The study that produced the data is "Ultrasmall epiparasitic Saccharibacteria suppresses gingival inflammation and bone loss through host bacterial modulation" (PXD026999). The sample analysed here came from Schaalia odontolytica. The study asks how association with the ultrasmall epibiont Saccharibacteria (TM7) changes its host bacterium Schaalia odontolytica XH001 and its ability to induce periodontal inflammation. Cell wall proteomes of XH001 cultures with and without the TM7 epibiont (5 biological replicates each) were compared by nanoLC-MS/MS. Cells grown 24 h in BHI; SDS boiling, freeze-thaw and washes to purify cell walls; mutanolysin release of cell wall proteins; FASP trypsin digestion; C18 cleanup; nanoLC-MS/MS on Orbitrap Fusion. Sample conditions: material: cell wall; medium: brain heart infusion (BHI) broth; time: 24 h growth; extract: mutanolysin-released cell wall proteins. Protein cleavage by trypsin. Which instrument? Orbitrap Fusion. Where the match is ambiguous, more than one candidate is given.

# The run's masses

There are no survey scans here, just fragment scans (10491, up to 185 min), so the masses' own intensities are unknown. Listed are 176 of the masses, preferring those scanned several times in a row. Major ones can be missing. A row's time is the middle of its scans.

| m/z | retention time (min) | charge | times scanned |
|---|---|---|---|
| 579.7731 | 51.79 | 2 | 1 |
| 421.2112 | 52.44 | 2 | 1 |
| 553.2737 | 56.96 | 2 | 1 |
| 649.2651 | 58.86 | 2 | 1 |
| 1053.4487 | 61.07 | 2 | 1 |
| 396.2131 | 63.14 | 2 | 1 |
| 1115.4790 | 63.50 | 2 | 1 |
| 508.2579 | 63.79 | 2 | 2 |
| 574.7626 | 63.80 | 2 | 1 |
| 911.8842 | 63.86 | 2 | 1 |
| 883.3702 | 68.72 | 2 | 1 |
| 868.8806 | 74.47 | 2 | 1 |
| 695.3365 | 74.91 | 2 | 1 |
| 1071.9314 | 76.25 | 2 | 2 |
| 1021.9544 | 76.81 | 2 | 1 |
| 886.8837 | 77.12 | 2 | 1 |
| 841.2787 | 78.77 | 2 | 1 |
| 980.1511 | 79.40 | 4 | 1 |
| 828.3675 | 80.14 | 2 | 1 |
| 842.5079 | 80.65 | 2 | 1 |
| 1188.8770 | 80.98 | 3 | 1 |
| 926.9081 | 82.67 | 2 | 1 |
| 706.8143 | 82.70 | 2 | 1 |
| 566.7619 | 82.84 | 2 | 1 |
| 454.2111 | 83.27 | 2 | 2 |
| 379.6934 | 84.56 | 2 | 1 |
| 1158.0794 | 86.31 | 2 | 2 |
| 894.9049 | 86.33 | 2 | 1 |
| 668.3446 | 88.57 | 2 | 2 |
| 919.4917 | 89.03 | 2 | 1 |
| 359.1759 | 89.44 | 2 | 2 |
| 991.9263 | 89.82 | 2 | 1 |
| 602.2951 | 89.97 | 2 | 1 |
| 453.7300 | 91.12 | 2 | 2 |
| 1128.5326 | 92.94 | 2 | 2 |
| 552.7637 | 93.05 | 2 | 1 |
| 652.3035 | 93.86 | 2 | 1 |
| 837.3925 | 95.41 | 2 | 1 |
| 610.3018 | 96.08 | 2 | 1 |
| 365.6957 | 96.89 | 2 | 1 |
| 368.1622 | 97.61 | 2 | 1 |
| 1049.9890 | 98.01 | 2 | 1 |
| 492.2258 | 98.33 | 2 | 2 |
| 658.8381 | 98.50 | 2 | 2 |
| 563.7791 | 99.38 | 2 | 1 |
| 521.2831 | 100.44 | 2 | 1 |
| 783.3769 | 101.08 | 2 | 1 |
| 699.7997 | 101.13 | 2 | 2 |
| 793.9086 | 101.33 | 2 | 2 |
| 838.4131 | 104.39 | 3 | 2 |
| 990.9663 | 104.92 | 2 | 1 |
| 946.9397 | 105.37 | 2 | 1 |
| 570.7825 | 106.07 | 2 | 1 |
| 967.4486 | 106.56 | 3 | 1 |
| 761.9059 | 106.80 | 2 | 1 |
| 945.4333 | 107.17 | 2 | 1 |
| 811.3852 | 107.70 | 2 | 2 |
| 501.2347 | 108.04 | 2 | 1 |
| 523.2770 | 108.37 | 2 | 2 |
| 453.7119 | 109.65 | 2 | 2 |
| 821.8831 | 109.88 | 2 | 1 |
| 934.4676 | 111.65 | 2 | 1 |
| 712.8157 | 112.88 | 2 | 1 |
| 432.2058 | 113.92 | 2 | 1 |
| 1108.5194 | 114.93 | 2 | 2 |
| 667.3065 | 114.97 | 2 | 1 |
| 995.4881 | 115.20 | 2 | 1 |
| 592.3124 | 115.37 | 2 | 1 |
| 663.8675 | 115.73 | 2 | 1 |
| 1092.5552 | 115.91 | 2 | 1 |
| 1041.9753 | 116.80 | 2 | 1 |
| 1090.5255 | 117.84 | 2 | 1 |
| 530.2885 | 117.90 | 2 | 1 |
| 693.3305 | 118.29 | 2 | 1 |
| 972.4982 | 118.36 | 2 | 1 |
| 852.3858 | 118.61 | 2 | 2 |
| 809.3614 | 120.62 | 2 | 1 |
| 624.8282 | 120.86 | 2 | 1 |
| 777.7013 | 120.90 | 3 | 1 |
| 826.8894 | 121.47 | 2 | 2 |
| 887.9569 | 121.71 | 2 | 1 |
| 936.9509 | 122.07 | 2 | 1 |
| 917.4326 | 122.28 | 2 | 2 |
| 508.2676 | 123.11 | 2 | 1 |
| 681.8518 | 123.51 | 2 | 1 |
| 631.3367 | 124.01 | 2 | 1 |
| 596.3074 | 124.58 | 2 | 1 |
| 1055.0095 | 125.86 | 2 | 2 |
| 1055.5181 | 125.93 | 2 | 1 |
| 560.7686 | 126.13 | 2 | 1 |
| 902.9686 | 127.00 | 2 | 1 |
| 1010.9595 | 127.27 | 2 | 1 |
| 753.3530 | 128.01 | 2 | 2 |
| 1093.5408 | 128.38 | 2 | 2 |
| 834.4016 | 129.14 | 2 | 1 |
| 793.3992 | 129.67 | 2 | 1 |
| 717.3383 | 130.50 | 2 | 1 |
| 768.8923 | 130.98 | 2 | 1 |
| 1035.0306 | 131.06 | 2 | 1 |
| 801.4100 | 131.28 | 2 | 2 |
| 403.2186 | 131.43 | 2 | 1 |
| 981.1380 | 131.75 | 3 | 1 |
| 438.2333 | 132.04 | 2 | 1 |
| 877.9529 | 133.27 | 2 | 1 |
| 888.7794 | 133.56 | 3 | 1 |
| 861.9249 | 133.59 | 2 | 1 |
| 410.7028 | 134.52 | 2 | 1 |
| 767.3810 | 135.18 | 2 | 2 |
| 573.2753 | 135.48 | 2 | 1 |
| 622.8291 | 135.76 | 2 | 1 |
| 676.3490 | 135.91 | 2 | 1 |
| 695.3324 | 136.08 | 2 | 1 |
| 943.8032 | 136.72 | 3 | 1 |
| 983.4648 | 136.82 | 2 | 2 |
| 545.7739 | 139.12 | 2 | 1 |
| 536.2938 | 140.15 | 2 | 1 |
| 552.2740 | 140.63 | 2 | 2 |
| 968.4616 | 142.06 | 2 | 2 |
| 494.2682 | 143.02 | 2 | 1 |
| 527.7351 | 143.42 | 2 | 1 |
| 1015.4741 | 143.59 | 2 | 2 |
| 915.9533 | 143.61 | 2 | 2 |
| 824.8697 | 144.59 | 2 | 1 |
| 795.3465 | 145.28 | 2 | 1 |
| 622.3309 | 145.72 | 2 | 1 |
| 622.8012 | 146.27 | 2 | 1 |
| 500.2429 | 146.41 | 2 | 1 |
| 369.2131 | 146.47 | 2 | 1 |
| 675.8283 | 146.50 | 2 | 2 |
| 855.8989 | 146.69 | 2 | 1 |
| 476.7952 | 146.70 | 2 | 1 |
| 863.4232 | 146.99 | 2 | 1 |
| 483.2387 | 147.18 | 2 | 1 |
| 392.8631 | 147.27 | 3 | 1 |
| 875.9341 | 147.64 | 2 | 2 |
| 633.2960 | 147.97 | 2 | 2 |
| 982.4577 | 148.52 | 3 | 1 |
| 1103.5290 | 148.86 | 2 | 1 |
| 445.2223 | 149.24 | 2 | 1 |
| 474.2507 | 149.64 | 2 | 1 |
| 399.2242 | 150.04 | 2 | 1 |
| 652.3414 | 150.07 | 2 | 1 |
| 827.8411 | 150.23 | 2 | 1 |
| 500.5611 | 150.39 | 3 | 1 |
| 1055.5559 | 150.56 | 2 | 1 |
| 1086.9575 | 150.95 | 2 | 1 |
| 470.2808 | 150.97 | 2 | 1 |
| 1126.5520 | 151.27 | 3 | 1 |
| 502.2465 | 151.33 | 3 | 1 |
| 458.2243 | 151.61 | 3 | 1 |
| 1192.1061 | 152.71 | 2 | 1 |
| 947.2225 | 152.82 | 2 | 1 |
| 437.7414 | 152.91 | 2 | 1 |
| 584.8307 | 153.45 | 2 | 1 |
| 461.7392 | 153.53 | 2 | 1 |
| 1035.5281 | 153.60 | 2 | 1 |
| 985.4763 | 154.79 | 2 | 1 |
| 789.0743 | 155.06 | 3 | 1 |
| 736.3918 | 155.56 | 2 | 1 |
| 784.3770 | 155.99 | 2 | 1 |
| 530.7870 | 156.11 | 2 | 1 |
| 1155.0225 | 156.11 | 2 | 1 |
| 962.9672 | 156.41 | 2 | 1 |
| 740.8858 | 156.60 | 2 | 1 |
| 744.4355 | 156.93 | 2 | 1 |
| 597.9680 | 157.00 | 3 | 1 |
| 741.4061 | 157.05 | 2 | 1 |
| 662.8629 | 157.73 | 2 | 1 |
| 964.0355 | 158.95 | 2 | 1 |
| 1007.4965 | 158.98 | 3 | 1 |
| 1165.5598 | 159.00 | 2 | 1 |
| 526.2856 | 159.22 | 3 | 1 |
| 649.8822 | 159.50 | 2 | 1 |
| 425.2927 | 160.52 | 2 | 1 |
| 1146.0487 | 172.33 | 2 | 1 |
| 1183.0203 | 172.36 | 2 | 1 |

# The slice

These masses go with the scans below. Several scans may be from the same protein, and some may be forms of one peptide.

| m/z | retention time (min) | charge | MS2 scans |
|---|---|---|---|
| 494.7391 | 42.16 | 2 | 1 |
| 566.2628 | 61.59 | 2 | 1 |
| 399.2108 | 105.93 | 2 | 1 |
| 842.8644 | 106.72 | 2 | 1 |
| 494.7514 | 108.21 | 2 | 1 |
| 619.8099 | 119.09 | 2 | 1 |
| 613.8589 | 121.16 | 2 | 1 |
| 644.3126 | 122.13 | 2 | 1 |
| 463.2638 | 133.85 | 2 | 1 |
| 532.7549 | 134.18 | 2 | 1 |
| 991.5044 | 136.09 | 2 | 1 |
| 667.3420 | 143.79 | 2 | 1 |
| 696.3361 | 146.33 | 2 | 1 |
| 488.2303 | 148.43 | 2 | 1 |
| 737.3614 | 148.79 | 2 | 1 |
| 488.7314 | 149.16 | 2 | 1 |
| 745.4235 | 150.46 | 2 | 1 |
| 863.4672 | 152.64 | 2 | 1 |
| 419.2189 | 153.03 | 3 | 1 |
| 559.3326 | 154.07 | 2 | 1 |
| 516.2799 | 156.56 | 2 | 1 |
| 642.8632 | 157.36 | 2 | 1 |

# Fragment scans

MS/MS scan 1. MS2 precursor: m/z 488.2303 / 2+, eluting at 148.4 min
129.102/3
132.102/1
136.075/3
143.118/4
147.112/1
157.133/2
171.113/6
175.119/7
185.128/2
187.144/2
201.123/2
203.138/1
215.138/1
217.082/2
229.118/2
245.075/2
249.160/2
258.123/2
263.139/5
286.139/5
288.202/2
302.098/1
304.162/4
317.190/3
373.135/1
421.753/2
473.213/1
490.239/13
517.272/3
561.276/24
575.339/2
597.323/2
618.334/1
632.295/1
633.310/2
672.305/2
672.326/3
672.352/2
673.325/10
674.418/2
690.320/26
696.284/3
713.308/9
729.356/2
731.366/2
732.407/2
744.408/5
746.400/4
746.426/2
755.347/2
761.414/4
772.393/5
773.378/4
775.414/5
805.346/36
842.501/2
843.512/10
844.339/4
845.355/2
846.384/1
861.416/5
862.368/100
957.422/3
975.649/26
Peaks accounted for: 175.119 [y1] | 304.162 [y2] | 490.239 [y3] | 561.276 [y4] | 690.320 [y5] | 805.346 [y6] | 862.368 [y7] | 171.113 [b2] | 286.139 [b3] | 473.213 [y3-NH3] | 143.118 [a2] | 217.082 [DE-CO internal] | 245.075 [DE internal] | 258.123 [AW internal] | 302.098 [GDE internal] | 373.135 [GDEA internal]
Suggested sequence: LGDEAWER - 0.99
Protein: Chaperone HscA (APY09_07805, A0A0V8RQG3)

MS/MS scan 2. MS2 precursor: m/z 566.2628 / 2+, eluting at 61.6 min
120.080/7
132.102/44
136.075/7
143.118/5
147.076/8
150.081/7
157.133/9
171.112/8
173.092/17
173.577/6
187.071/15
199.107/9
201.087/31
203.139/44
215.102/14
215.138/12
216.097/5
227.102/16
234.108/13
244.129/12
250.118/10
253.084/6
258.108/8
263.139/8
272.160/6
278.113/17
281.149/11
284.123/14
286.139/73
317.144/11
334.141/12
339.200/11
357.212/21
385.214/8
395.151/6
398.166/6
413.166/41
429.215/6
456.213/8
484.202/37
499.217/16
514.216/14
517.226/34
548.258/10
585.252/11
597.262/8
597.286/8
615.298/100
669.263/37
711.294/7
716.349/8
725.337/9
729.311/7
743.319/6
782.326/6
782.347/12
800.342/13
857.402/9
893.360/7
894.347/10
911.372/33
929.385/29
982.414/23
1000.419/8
Peaks accounted for: 132.102 [y1] | 203.139 [y2] | 615.298 [y6] | 716.349 [y7] | 201.087 [b2] | 517.226 [b5] | 743.319 [b7] | 800.342 [b8] | 929.385 [b9] | 1000.419 [b10] | 597.286 [y6-H2O] | 398.166 [b4-H2O] | 499.217 [b5-H2O] | 782.326 [b8-H2O] | 911.372 [b9-H2O] | 982.414 [b10-H2O] | 173.092 [a2] | 171.112 [TP-CO internal] | 187.071 [EG internal] | 199.107 [TP internal] | 216.097 [SQ internal] | 227.102 [PE internal] | 258.108 [GEA internal] | 284.123 [PEG internal] | 317.144 [SQT internal] | 413.166 [PEGE internal] | 484.202 [PEGEA internal]
Suggested sequence: AESQTPEGEAL - 0.99
Protein: succinate dehydrogenase (sdhA, A0A0V8RXZ2)

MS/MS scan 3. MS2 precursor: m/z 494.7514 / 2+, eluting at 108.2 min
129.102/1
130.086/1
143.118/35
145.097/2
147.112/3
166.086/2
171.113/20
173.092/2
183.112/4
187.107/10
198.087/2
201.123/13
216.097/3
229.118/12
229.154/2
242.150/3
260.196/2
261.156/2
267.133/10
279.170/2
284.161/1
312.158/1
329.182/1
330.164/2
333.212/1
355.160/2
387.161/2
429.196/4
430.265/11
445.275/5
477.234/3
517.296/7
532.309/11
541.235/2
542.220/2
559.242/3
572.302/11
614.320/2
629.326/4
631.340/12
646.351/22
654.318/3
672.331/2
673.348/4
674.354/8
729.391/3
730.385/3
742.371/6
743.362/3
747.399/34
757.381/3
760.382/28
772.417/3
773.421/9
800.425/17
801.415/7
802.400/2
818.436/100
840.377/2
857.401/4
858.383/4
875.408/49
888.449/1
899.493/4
Peaks accounted for: 147.112 [y1] | 333.212 [y3] | 430.265 [y4] | 517.296 [y5] | 631.340 [y6] | 760.382 [y7] | 875.408 [y8] | 229.118 [b2] | 129.102 [y1-H2O] | 130.086 [y1-NH3] | 229.154 [y2-NH3] | 614.320 [y6-NH3] | 742.371 [y7-H2O] | 743.362 [y7-NH3] | 857.401 [y8-H2O] | 858.383 [y8-NH3] | 201.123 [a2] | 330.164 [a3] | 284.161 [PSV internal]
Suggested sequence: LDENSPSVK - 0.99
Protein: succinate dehydrogenase (sdhA, A0A0V8RXZ2)

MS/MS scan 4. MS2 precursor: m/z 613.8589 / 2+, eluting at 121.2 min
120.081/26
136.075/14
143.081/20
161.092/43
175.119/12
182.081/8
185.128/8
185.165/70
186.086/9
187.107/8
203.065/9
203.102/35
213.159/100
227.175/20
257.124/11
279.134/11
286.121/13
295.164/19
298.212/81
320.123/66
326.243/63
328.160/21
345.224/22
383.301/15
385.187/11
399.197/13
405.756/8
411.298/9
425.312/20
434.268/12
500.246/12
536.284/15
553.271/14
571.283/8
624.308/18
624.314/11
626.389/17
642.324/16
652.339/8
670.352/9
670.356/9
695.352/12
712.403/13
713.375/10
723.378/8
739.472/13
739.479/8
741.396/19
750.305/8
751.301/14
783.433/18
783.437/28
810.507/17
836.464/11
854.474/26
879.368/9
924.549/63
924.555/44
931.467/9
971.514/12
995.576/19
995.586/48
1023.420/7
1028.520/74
Peaks accounted for: 161.092 [y2] | 213.159 [b2] | 326.243 [b3] | 425.312 [b4] | 626.389 [b7] | 739.472 [b8] | 810.507 [b9] | 924.549 [b11] | 995.586 [b12] | 143.081 [y2-H2O] | 185.165 [a2] | 186.086 [AGG internal] | 257.124 [AGGA internal]
Suggested sequence: VIIVGSGLAGGAAAA - 0.99
Protein: succinate dehydrogenase (sdhA, A0A0V8RXZ2)

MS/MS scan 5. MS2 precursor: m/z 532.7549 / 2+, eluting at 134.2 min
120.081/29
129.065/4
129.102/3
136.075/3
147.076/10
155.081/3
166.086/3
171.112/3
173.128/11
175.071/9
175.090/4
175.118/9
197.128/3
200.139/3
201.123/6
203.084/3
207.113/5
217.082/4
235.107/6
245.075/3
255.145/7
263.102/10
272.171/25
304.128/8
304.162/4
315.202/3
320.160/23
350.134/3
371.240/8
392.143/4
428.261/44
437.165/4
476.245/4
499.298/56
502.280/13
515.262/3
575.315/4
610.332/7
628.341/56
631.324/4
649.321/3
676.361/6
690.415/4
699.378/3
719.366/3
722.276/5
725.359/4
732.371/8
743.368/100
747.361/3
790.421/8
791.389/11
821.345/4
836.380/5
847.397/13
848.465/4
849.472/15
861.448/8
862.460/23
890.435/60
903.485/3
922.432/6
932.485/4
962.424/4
Peaks accounted for: 175.118 [y1] | 272.171 [y2] | 371.240 [y3] | 428.261 [y4] | 499.298 [y5] | 628.341 [y6] | 743.368 [y7] | 890.435 [y8] | 175.071 [b2] | 437.165 [b4] | 255.145 [y2-NH3] | 610.332 [y6-H2O] | 725.359 [y7-H2O] | 304.128 [b3-H2O] | 147.076 [a2] | 129.065 [AG internal] | 197.128 [VP internal] | 207.113 [SF-CO internal] | 217.082 [DE-CO internal] | 235.107 [SF internal] | 245.075 [DE internal] | 263.102 [FD internal] | 350.134 [SFD internal] | 392.143 [FDE internal] | 120.081 [imm F]
Suggested sequence: SSFDEAGVPR - 0.99
Protein: Chaperone HscA (APY09_07805, A0A0V8RQG3)

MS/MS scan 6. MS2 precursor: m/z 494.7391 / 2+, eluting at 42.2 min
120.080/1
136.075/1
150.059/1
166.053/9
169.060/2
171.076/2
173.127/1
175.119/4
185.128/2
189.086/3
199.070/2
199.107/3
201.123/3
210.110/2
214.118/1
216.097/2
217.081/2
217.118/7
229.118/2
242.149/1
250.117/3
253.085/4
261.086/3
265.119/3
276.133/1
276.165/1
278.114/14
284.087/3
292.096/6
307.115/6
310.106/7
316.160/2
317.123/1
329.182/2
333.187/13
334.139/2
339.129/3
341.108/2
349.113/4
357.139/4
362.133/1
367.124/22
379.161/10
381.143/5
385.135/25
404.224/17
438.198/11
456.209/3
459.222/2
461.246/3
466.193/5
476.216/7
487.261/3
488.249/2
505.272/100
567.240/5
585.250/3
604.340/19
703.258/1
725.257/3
Peaks accounted for: 175.119 [y1] | 276.165 [y2] | 333.187 [y3] | 404.224 [y4] | 505.272 [y5] | 604.340 [y6] | 169.060 [b2] | 284.087 [b3] | 385.135 [b4] | 585.250 [b6] | 316.160 [y3-NH3] | 487.261 [y5-H2O] | 488.249 [y5-NH3] | 367.124 [b4-H2O] | 466.193 [b5-H2O] | 567.240 [b6-H2O] | 357.139 [a4] | 173.127 [TV-CO internal] | 189.086 [DT-CO internal] | 199.070 [DT-H2O internal] | 201.123 [TV internal] | 217.081 [DT internal] | 329.182 [VTAG internal]
Suggested sequence: (pyro)-QGDTVTAGTR - 0.99
Protein: biotin carboxylase (FOC40_07055, A0A857AAY4)

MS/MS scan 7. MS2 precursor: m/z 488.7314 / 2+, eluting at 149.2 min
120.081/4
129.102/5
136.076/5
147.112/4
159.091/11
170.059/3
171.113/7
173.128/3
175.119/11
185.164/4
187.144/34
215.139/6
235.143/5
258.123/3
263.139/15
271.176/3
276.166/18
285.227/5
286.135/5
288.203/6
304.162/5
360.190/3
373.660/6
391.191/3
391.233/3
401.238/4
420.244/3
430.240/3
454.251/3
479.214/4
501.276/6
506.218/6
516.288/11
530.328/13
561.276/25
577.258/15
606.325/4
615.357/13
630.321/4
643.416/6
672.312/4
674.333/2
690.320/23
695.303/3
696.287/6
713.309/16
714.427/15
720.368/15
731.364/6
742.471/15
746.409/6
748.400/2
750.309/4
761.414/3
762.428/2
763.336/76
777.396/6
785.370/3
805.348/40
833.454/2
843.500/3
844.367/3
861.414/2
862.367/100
Peaks accounted for: 175.119 [y1] | 304.162 [y2] | 561.276 [y4] | 690.320 [y5] | 805.348 [y6] | 862.367 [y7] | 171.113 [b2] | 286.135 [b3] | 672.312 [y5-H2O] | 844.367 [y7-H2O] | 159.091 [imm W]
Suggested sequence: LGDEAWER selected as M+1 - 0.99
Protein: Chaperone HscA (APY09_07805, A0A0V8RQG3)

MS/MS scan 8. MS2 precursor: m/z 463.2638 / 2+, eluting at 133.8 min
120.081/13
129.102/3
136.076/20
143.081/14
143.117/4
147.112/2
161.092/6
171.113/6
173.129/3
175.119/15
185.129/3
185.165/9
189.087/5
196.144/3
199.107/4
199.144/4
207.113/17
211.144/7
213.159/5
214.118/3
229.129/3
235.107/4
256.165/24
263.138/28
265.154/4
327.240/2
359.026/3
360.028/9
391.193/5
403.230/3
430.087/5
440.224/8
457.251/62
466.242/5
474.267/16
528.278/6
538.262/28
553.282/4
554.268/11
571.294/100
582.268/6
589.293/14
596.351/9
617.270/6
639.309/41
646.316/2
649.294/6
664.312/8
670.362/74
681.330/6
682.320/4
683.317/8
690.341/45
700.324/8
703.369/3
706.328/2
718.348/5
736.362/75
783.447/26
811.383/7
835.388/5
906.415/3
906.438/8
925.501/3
Peaks accounted for: 175.119 [y1] | 457.251 [y4] | 229.129 [y4++] | 571.294 [y5] | 670.362 [y6] | 783.447 [y7] | 143.081 [b2] | 256.165 [b3] | 440.224 [y4-NH3] | 554.268 [y5-NH3]
Suggested sequence: AALVNPANR - 0.99
Protein: succinate dehydrogenase (sdhA, A0A0V8RXZ2)

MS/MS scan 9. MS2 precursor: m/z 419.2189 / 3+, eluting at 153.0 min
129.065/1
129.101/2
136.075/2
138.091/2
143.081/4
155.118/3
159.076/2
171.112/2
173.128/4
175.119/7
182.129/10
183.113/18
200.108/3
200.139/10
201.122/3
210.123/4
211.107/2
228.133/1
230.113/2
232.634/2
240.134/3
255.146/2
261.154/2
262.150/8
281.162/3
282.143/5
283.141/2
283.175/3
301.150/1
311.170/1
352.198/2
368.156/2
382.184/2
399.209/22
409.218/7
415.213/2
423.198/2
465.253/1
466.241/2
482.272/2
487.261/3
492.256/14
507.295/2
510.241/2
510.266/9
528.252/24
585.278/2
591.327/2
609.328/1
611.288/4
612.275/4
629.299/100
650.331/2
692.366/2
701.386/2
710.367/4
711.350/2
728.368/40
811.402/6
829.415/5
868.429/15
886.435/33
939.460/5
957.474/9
Peaks accounted for: 175.119 [y1] | 262.150 [y2] | 399.209 [y3] | 200.108 [y3++] | 528.252 [y4] | 629.299 [y5] | 728.368 [y6] | 829.415 [y7] | 415.213 [y7++] | 886.435 [y8] | 957.474 [y9] | 228.133 [b2] | 382.184 [y3-NH3] | 510.241 [y4-H2O] | 611.288 [y5-H2O] | 612.275 [y5-NH3] | 811.402 [y7-H2O] | 868.429 [y8-H2O] | 939.460 [y9-H2O] | 210.123 [b2-H2O] | 211.107 [b2-NH3] | 281.162 [b3-H2O] | 282.143 [b3-NH3] | 352.198 [b4-H2O] | 409.218 [b5-H2O] | 510.266 [b6-H2O] | 200.139 [a2] | 129.065 [AG internal] | 143.081 [AA internal] | 159.076 [GT internal] | 171.112 [VA internal] | 173.128 [TV-CO internal] | 183.113 [TV-H2O internal] | 201.122 [TV internal] | 230.113 [AGT internal] | 301.150 [AAGT internal] | 368.156 [TEH internal]
Suggested sequence: QVAAGTVTEHSR - 0.99
Protein: succinate dehydrogenase (sdhA, A0A0V8RXZ2)

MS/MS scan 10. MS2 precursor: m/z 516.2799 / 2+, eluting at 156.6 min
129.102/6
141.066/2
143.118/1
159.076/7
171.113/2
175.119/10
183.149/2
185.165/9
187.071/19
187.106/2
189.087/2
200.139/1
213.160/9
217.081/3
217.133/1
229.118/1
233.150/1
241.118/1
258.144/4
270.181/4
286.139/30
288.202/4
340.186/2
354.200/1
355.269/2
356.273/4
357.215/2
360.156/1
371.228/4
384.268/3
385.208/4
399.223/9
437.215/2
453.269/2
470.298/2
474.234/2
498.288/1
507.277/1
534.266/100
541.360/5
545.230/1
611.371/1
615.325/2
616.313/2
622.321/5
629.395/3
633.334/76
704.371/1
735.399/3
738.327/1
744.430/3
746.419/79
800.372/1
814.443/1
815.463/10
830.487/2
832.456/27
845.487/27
Peaks accounted for: 175.119 [y1] | 437.215 [y3] | 534.266 [y4] | 633.334 [y5] | 746.419 [y6] | 845.487 [y7] | 187.071 [b2] | 286.139 [b3] | 399.223 [b4] | 498.288 [b5] | 615.325 [y5-H2O] | 616.313 [y5-NH3] | 159.076 [a2] | 258.144 [a3] | 371.228 [a4] | 470.298 [a5] | 507.277 [precursor-H2O++] | 185.165 [VI-CO internal] | 213.160 [VI internal] | 229.118 [EV internal] | 360.156 [PFD internal]
Suggested sequence: GEVIVPFDR - 0.99
Protein: Chaperone HscA (APY09_07805, A0A0V8RQG3)

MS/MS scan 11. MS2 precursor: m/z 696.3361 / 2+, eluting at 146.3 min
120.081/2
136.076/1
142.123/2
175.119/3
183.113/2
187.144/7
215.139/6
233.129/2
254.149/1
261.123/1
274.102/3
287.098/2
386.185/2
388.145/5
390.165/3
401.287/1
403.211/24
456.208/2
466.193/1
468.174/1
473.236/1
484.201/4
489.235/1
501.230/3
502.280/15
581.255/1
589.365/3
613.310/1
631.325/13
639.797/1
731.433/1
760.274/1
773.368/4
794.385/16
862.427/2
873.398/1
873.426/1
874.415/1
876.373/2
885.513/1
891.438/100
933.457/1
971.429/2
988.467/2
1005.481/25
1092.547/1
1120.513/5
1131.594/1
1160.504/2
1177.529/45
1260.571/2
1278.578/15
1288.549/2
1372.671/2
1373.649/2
Peaks accounted for: 175.119 [y1] | 403.211 [y3] | 502.280 [y4] | 631.325 [y5] | 794.385 [y6] | 891.438 [y7] | 1005.481 [y8] | 1120.513 [y9] | 1177.529 [y10] | 1278.578 [y11] | 639.797 [y11++] | 215.139 [b2] | 501.230 [b5] | 386.185 [y3-NH3] | 613.310 [y5-H2O] | 873.426 [y7-H2O] | 874.415 [y7-NH3] | 1160.504 [y10-NH3] | 1260.571 [y11-H2O] | 254.149 [b3-H2O] | 484.201 [b5-NH3] | 581.255 [b6-NH3] | 187.144 [a2] | 473.236 [a5] | 233.129 [PY-CO internal] | 261.123 [PY internal] | 274.102 [TGD internal] | 287.098 [GDN internal] | 388.145 [TGDN internal] | 390.165 [PYE internal] | 489.235 [PYEV internal] | 136.076 [imm Y]
Suggested sequence: ITGDNPYEVPMR - 0.99
Protein: succinate dehydrogenase (sdhA, A0A0V8RXZ2)

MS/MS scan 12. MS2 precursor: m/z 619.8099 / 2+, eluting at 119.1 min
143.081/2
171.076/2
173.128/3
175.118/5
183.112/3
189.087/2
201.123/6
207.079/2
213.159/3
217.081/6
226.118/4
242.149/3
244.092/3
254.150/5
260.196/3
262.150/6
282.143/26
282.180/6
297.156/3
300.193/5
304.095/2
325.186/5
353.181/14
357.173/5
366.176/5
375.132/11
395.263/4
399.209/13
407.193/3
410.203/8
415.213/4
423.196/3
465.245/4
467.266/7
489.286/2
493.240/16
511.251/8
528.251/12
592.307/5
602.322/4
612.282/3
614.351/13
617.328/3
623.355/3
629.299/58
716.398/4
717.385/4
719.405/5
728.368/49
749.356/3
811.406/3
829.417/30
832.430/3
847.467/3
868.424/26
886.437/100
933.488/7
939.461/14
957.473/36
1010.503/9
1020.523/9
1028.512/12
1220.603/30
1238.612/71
Relative to scan 9, the neutral mass is about 17.03 Da lighter. Recurring here: that scan's y3, y4, y5, y6, y7, y7++, y8 and y9.
Peaks accounted for: 175.118 [y1] | 262.150 [y2] | 399.209 [y3] | 528.251 [y4] | 629.299 [y5] | 728.368 [y6] | 829.417 [y7] | 415.213 [y7++] | 886.437 [y8] | 957.473 [y9] | 1028.512 [y10] | 282.143 [b3] | 353.181 [b4] | 410.203 [b5] | 511.251 [b6] | 811.406 [y7-H2O] | 868.424 [y8-H2O] | 939.461 [y9-H2O] | 1010.503 [y10-H2O] | 493.240 [b6-H2O] | 592.307 [b7-H2O] | 183.112 [a2] | 254.150 [a3] | 325.186 [a4] | 1238.612 [precursor] | 143.081 [AA internal] | 173.128 [TV-CO internal] | 201.123 [TV internal] | 242.149 [VAA internal]
Suggested sequence: (pyro)-QVAAGTVTEHSR - 0.99
Protein: succinate dehydrogenase (sdhA, A0A0V8RXZ2)

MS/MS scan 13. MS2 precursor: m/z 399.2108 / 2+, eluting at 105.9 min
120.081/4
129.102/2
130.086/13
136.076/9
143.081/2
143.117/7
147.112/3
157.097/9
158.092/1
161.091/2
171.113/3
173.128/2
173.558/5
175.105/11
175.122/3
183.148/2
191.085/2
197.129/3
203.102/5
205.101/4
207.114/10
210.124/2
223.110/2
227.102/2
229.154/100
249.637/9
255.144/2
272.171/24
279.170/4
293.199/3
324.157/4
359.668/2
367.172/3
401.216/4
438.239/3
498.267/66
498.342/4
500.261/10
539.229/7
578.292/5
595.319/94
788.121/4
Peaks accounted for: 272.171 [y2] | 401.216 [y3] | 498.267 [y4] | 249.637 [y4++] | 595.319 [y5] | 203.102 [b2] | 158.092 [y1-NH3] | 255.144 [y2-NH3] | 578.292 [y5-NH3] | 175.105 [a2] | 227.102 [PE internal] | 324.157 [PPE internal]
Suggested sequence: TTPPEPR - 0.99
Protein: biotin carboxylase (FOC40_07055, A0A857AAY4)

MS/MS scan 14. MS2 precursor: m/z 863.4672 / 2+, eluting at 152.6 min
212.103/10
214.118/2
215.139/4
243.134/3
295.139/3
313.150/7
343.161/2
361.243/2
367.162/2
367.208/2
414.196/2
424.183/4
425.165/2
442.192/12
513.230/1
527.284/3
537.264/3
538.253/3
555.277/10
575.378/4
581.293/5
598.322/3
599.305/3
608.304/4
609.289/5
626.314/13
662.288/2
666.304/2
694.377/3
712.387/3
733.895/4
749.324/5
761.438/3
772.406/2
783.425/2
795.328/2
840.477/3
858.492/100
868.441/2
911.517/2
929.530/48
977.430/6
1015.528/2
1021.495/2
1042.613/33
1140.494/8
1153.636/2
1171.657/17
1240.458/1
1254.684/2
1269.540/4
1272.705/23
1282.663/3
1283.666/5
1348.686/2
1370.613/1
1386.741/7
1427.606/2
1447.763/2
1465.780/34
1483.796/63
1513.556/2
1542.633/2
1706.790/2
Peaks accounted for: 361.243 [y3] | 575.378 [y5] | 761.438 [y7] | 858.492 [y8] | 929.530 [y9] | 1042.613 [y10] | 1171.657 [y11] | 1272.705 [y12] | 1386.741 [y13] | 1483.796 [y14] | 243.134 [b2] | 555.277 [b5] | 868.441 [b8] | 840.477 [y8-H2O] | 911.517 [y9-H2O] | 1153.636 [y11-H2O] | 1254.684 [y12-H2O] | 1465.780 [y14-H2O] | 733.895 [y14-NH3++] | 537.264 [b5-H2O] | 538.253 [b5-NH3] | 666.304 [b6-H2O] | 215.139 [a2] | 527.284 [a5] | 212.103 [PN internal] | 295.139 [PNT-H2O internal] | 313.150 [PNT internal] | 442.192 [EPNT internal] | 599.305 [PGETLT internal] | 626.314 [PNTELA internal]
Suggested sequence: LEPNTELAPGETLTIK - 0.99
Protein: Chaperone HscA (APY09_07805, A0A0V8RQG3)

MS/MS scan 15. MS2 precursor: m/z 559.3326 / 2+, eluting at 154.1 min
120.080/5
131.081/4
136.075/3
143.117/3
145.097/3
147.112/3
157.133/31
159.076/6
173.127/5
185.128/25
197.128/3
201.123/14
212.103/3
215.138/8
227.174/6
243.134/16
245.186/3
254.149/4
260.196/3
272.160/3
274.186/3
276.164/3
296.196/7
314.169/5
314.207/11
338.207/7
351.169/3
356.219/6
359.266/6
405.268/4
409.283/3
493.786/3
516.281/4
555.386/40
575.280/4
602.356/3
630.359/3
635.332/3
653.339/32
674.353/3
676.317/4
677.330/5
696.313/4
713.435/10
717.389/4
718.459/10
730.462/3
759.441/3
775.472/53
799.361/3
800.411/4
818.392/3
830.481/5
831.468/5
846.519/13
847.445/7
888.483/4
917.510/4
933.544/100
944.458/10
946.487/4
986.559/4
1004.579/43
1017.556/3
Peaks accounted for: 147.112 [y1] | 260.196 [y2] | 359.266 [y3] | 555.386 [y5] | 718.459 [y6] | 775.472 [y7] | 846.519 [y8] | 933.544 [y9] | 1004.579 [y10] | 185.128 [b2] | 272.160 [b3] | 986.559 [y10-H2O] | 493.786 [y10-H2O++] | 254.149 [b3-H2O] | 157.133 [a2] | 131.081 [AS-CO internal] | 159.076 [AS internal] | 197.128 [PV internal] | 296.196 [PVV internal] | 409.283 [PVVL internal] | 136.075 [imm Y]
Suggested sequence: IASAGYPVVLK - 0.99
Protein: biotin carboxylase (FOC40_07055, A0A857AAY4)

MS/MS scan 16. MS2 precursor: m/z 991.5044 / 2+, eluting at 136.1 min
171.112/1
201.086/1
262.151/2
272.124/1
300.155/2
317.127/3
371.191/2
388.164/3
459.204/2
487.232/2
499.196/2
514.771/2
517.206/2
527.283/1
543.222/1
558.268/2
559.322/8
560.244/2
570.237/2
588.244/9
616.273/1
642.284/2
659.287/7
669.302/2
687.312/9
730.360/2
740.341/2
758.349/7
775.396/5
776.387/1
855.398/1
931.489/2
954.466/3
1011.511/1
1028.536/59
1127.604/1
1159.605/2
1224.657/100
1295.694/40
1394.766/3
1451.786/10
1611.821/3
Peaks accounted for: 262.151 [y2] | 559.322 [y5] | 775.396 [y7] | 931.489 [y9] | 1028.536 [y10] | 514.771 [y10++] | 1127.604 [y11] | 1224.657 [y12] | 1295.694 [y13] | 1394.766 [y14] | 1451.786 [y15] | 1611.821 [y16] | 171.112 [b2] | 300.155 [b3] | 371.191 [b4] | 588.244 [b6] | 687.312 [b7] | 758.349 [b8] | 855.398 [b9] | 954.466 [b10] | 1011.511 [y10-NH3] | 570.237 [b6-H2O] | 669.302 [b7-H2O] | 740.341 [b8-H2O] | 730.360 [a8] | 201.086 [AE internal] | 272.124 [AEA internal] | 317.127 [C(cam)GV internal] | 388.164 [AC(cam)GV internal]
Suggested sequence: VAEAC(cam)GVAPVPGVSEPVTSR - 0.99
Protein: biotin carboxylase (FOC40_07055, A0A857AAY4)

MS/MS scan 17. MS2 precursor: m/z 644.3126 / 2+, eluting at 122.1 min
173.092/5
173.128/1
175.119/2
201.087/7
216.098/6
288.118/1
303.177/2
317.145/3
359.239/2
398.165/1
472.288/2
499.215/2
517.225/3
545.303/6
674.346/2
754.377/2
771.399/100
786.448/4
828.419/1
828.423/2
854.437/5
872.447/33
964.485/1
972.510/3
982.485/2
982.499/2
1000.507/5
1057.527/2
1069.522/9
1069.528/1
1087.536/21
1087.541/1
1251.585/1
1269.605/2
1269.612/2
Against scan 2, this peptide measures about 156.10 Da heavier. Recurring here: that scan's b2 and b5. Shifted by that mass: that scan's y2 to 359.239 (y3 here), y6 to 771.399 (y7 here), y7 to 872.447 (y8 here).
Peaks accounted for: 175.119 [y1] | 359.239 [y3] | 545.303 [y5] | 674.346 [y6] | 771.399 [y7] | 872.447 [y8] | 1000.507 [y9] | 1087.536 [y10] | 201.087 [b2] | 288.118 [b3] | 517.225 [b5] | 754.377 [y7-NH3] | 854.437 [y8-H2O] | 982.499 [y9-H2O] | 1069.528 [y10-H2O] | 398.165 [b4-H2O] | 499.215 [b5-H2O] | 173.092 [a2] | 216.098 [SQ internal] | 317.145 [SQT internal]
Suggested sequence: AESQTPEGEALR - 0.99
Protein: succinate dehydrogenase (sdhA, A0A0V8RXZ2)

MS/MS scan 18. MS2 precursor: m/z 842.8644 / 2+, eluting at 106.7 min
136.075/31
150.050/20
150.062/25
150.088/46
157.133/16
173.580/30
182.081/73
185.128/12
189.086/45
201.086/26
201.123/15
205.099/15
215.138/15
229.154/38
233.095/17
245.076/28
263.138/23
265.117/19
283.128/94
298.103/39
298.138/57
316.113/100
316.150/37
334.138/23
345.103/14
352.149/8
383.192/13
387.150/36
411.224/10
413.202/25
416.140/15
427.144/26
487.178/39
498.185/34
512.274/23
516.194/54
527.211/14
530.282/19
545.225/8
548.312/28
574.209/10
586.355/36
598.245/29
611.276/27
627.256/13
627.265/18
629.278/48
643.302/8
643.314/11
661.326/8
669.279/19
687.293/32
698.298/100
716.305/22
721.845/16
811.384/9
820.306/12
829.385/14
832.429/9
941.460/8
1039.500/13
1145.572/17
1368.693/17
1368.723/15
Peaks accounted for: 182.081 [y1] | 283.128 [y2] | 627.265 [y6] | 201.086 [b2] | 316.113 [b3] | 516.194 [b5] | 629.278 [b6] | 716.305 [b7] | 829.385 [b8] | 265.117 [y2-H2O] | 352.149 [y3-H2O] | 298.103 [b3-H2O] | 427.144 [b4-H2O] | 498.185 [b5-H2O] | 611.276 [b6-H2O] | 698.298 [b7-H2O] | 811.384 [b8-H2O] | 157.133 [AL-CO internal] | 185.128 [AL internal] | 189.086 [ST internal] | 201.123 [LS internal] | 245.076 [DE internal] | 345.103 [GGDD internal] | 387.150 [ADEA internal] | 136.075 [imm Y]
Suggested sequence: EADEALSLGGDDAASTY - 0.99
Protein: biotin carboxylase (FOC40_07055, A0A857AAY4)

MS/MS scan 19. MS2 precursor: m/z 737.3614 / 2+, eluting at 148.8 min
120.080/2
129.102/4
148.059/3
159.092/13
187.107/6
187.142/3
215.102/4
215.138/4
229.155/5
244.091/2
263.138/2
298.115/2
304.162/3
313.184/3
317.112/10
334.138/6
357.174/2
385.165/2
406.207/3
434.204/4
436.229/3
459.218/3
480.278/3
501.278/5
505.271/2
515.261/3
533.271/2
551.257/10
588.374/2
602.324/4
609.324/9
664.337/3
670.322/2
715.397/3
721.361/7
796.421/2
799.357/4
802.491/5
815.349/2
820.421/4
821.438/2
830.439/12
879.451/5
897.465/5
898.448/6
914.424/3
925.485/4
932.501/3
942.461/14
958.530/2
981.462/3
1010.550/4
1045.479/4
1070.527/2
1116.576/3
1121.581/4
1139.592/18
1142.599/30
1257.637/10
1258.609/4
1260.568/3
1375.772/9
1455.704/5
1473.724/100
Peaks accounted for: 501.278 [y5] | 602.324 [y6] | 715.397 [y7] | 830.439 [y8] | 958.530 [y9] | 1142.599 [y11] | 1257.637 [y12]
Suggested sequence: SEDPSKDLTPTAGR - 0.99
Protein: biotin carboxylase (FOC40_07055, A0A857AAY4)

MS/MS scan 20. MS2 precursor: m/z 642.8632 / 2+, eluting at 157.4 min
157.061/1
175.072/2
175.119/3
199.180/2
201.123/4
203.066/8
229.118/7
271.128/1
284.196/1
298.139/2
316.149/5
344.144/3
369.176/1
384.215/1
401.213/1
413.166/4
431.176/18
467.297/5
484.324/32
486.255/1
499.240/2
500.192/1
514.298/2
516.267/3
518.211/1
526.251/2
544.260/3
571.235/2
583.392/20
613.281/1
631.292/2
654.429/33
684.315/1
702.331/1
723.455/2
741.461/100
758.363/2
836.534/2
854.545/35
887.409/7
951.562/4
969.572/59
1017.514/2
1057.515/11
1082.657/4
Peaks accounted for: 175.119 [y1] | 484.324 [y4] | 583.392 [y5] | 654.429 [y6] | 741.461 [y7] | 854.545 [y8] | 969.572 [y9] | 1082.657 [y10] | 203.066 [b2] | 316.149 [b3] | 431.176 [b4] | 544.260 [b5] | 631.292 [b6] | 702.331 [b7] | 467.297 [y4-NH3] | 723.455 [y7-H2O] | 836.534 [y8-H2O] | 951.562 [y9-H2O] | 298.139 [b3-H2O] | 413.166 [b4-H2O] | 526.251 [b5-H2O] | 613.281 [b6-H2O] | 684.315 [b7-H2O] | 175.072 [a2] | 516.267 [a5] | 201.123 [LS internal] | 229.118 [DI internal] | 344.144 [DID internal]
Suggested sequence: SDIDLSAVPVIR - 0.99
Protein: Chaperone HscA (APY09_07805, A0A0V8RQG3)

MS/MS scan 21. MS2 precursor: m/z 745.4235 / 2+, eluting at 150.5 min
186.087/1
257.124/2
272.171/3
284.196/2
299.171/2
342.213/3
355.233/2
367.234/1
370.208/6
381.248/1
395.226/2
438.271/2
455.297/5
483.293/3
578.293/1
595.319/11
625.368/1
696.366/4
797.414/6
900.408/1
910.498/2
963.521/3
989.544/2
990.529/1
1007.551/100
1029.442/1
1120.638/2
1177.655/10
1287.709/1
Peaks accounted for: 272.171 [y2] | 595.319 [y5] | 696.366 [y6] | 797.414 [y7] | 910.498 [y8] | 1007.551 [y9] | 1120.638 [y10] | 1177.655 [y11] | 370.208 [b4] | 483.293 [b5] | 578.293 [y5-NH3] | 989.544 [y9-H2O] | 990.529 [y9-NH3] | 1287.709 [y12-H2O] | 342.213 [a4] | 455.297 [a5] | 186.087 [QG internal] | 257.124 [AQG internal] | 299.171 [QGL internal] | 381.248 [GLPL internal]
Suggested sequence: IAQGLPLTTPPEPR - 0.99
Protein: biotin carboxylase (FOC40_07055, A0A857AAY4)

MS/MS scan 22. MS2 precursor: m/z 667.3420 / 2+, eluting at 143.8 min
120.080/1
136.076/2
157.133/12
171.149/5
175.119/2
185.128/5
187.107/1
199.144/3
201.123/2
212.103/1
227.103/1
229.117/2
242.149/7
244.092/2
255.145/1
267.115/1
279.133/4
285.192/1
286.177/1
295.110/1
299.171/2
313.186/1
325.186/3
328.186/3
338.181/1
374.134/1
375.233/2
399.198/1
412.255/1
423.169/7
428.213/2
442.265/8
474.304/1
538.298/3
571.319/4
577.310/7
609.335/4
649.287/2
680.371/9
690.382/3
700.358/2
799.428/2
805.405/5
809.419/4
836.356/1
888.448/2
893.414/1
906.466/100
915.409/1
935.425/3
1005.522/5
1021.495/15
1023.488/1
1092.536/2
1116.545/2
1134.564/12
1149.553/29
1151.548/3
Peaks accounted for: 175.119 [y1] | 375.233 [y3] | 538.298 [y4] | 609.335 [y5] | 680.371 [y6] | 809.419 [y7] | 906.466 [y8] | 1021.495 [y9] | 1092.536 [y10] | 1149.553 [y11] | 185.128 [b2] | 242.149 [b3] | 313.186 [b4] | 428.213 [b5] | 888.448 [y8-H2O] | 157.133 [a2] | 285.192 [a4] | 201.123 [TV internal] | 227.103 [PE internal] | 244.092 [GAD internal] | 136.076 [imm Y]
Suggested sequence: AIGADPEAAYTVR - 0.99
Protein: Chaperone HscA (APY09_07805, A0A0V8RQG3)

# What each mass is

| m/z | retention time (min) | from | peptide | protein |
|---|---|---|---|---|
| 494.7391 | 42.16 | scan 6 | (pyro)-QGDTVTAGTR | biotin carboxylase (A0A857AAY4) |
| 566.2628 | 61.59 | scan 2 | AESQTPEGEAL | sdhA |
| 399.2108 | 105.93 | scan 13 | TTPPEPR | biotin carboxylase (A0A857AAY4) |
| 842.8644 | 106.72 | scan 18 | EADEALSLGGDDAASTY | biotin carboxylase (A0A857AAY4) |
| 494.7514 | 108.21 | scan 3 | LDENSPSVK | sdhA |
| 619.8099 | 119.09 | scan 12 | (pyro)-QVAAGTVTEHSR | sdhA |
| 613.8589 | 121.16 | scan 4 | VIIVGSGLAGGAAAA | sdhA |
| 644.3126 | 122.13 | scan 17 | AESQTPEGEALR | sdhA |
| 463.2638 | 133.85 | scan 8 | AALVNPANR | sdhA |
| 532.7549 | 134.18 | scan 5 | SSFDEAGVPR | Chaperone HscA (A0A0V8RQG3) |
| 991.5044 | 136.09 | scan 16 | VAEAC(cam)GVAPVPGVSEPVTSR | biotin carboxylase (A0A857AAY4) |
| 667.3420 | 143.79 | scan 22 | AIGADPEAAYTVR | Chaperone HscA (A0A0V8RQG3) |
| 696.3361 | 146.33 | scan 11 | ITGDNPYEVPMR | sdhA |
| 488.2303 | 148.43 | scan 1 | LGDEAWER | Chaperone HscA (A0A0V8RQG3) |
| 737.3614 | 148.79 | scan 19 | SEDPSKDLTPTAGR | biotin carboxylase (A0A857AAY4) |
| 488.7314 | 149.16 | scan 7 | LGDEAWER selected as M+1 | Chaperone HscA (A0A0V8RQG3) |
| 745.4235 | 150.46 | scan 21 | IAQGLPLTTPPEPR | biotin carboxylase (A0A857AAY4) |
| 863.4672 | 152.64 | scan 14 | LEPNTELAPGETLTIK | Chaperone HscA (A0A0V8RQG3) |
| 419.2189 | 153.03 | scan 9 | QVAAGTVTEHSR | sdhA |
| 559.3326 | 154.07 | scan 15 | IASAGYPVVLK | biotin carboxylase (A0A857AAY4) |
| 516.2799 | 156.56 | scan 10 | GEVIVPFDR | Chaperone HscA (A0A0V8RQG3) |
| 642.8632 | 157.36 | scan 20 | SDIDLSAVPVIR | Chaperone HscA (A0A0V8RQG3) |

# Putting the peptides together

- Scans 1, 5, 7, 10, 14, 20 and 22: 6 peptides of Chaperone HscA (APY09_07805, A0A0V8RQG3). These scans cover residues 238-245, 355-367, 392-407, 425-434, 441-449 and 454-465 of its 504 residues.
- Scans 2, 3, 4, 8, 9, 11, 12 and 17: 7 peptides of succinate dehydrogenase (sdhA, A0A0V8RXZ2). These scans cover residues 38-46, 51-65, 192-203, 404-415, 489-497 and 608-619 of its 659 residues.
- Scans 6, 13, 15, 16, 18, 19 and 21: 7 peptides of biotin carboxylase (FOC40_07055, A0A857AAY4). These scans cover residues 46-62, 124-143, 150-160, 313-326, 336-349 and 577-586 of its 597 residues.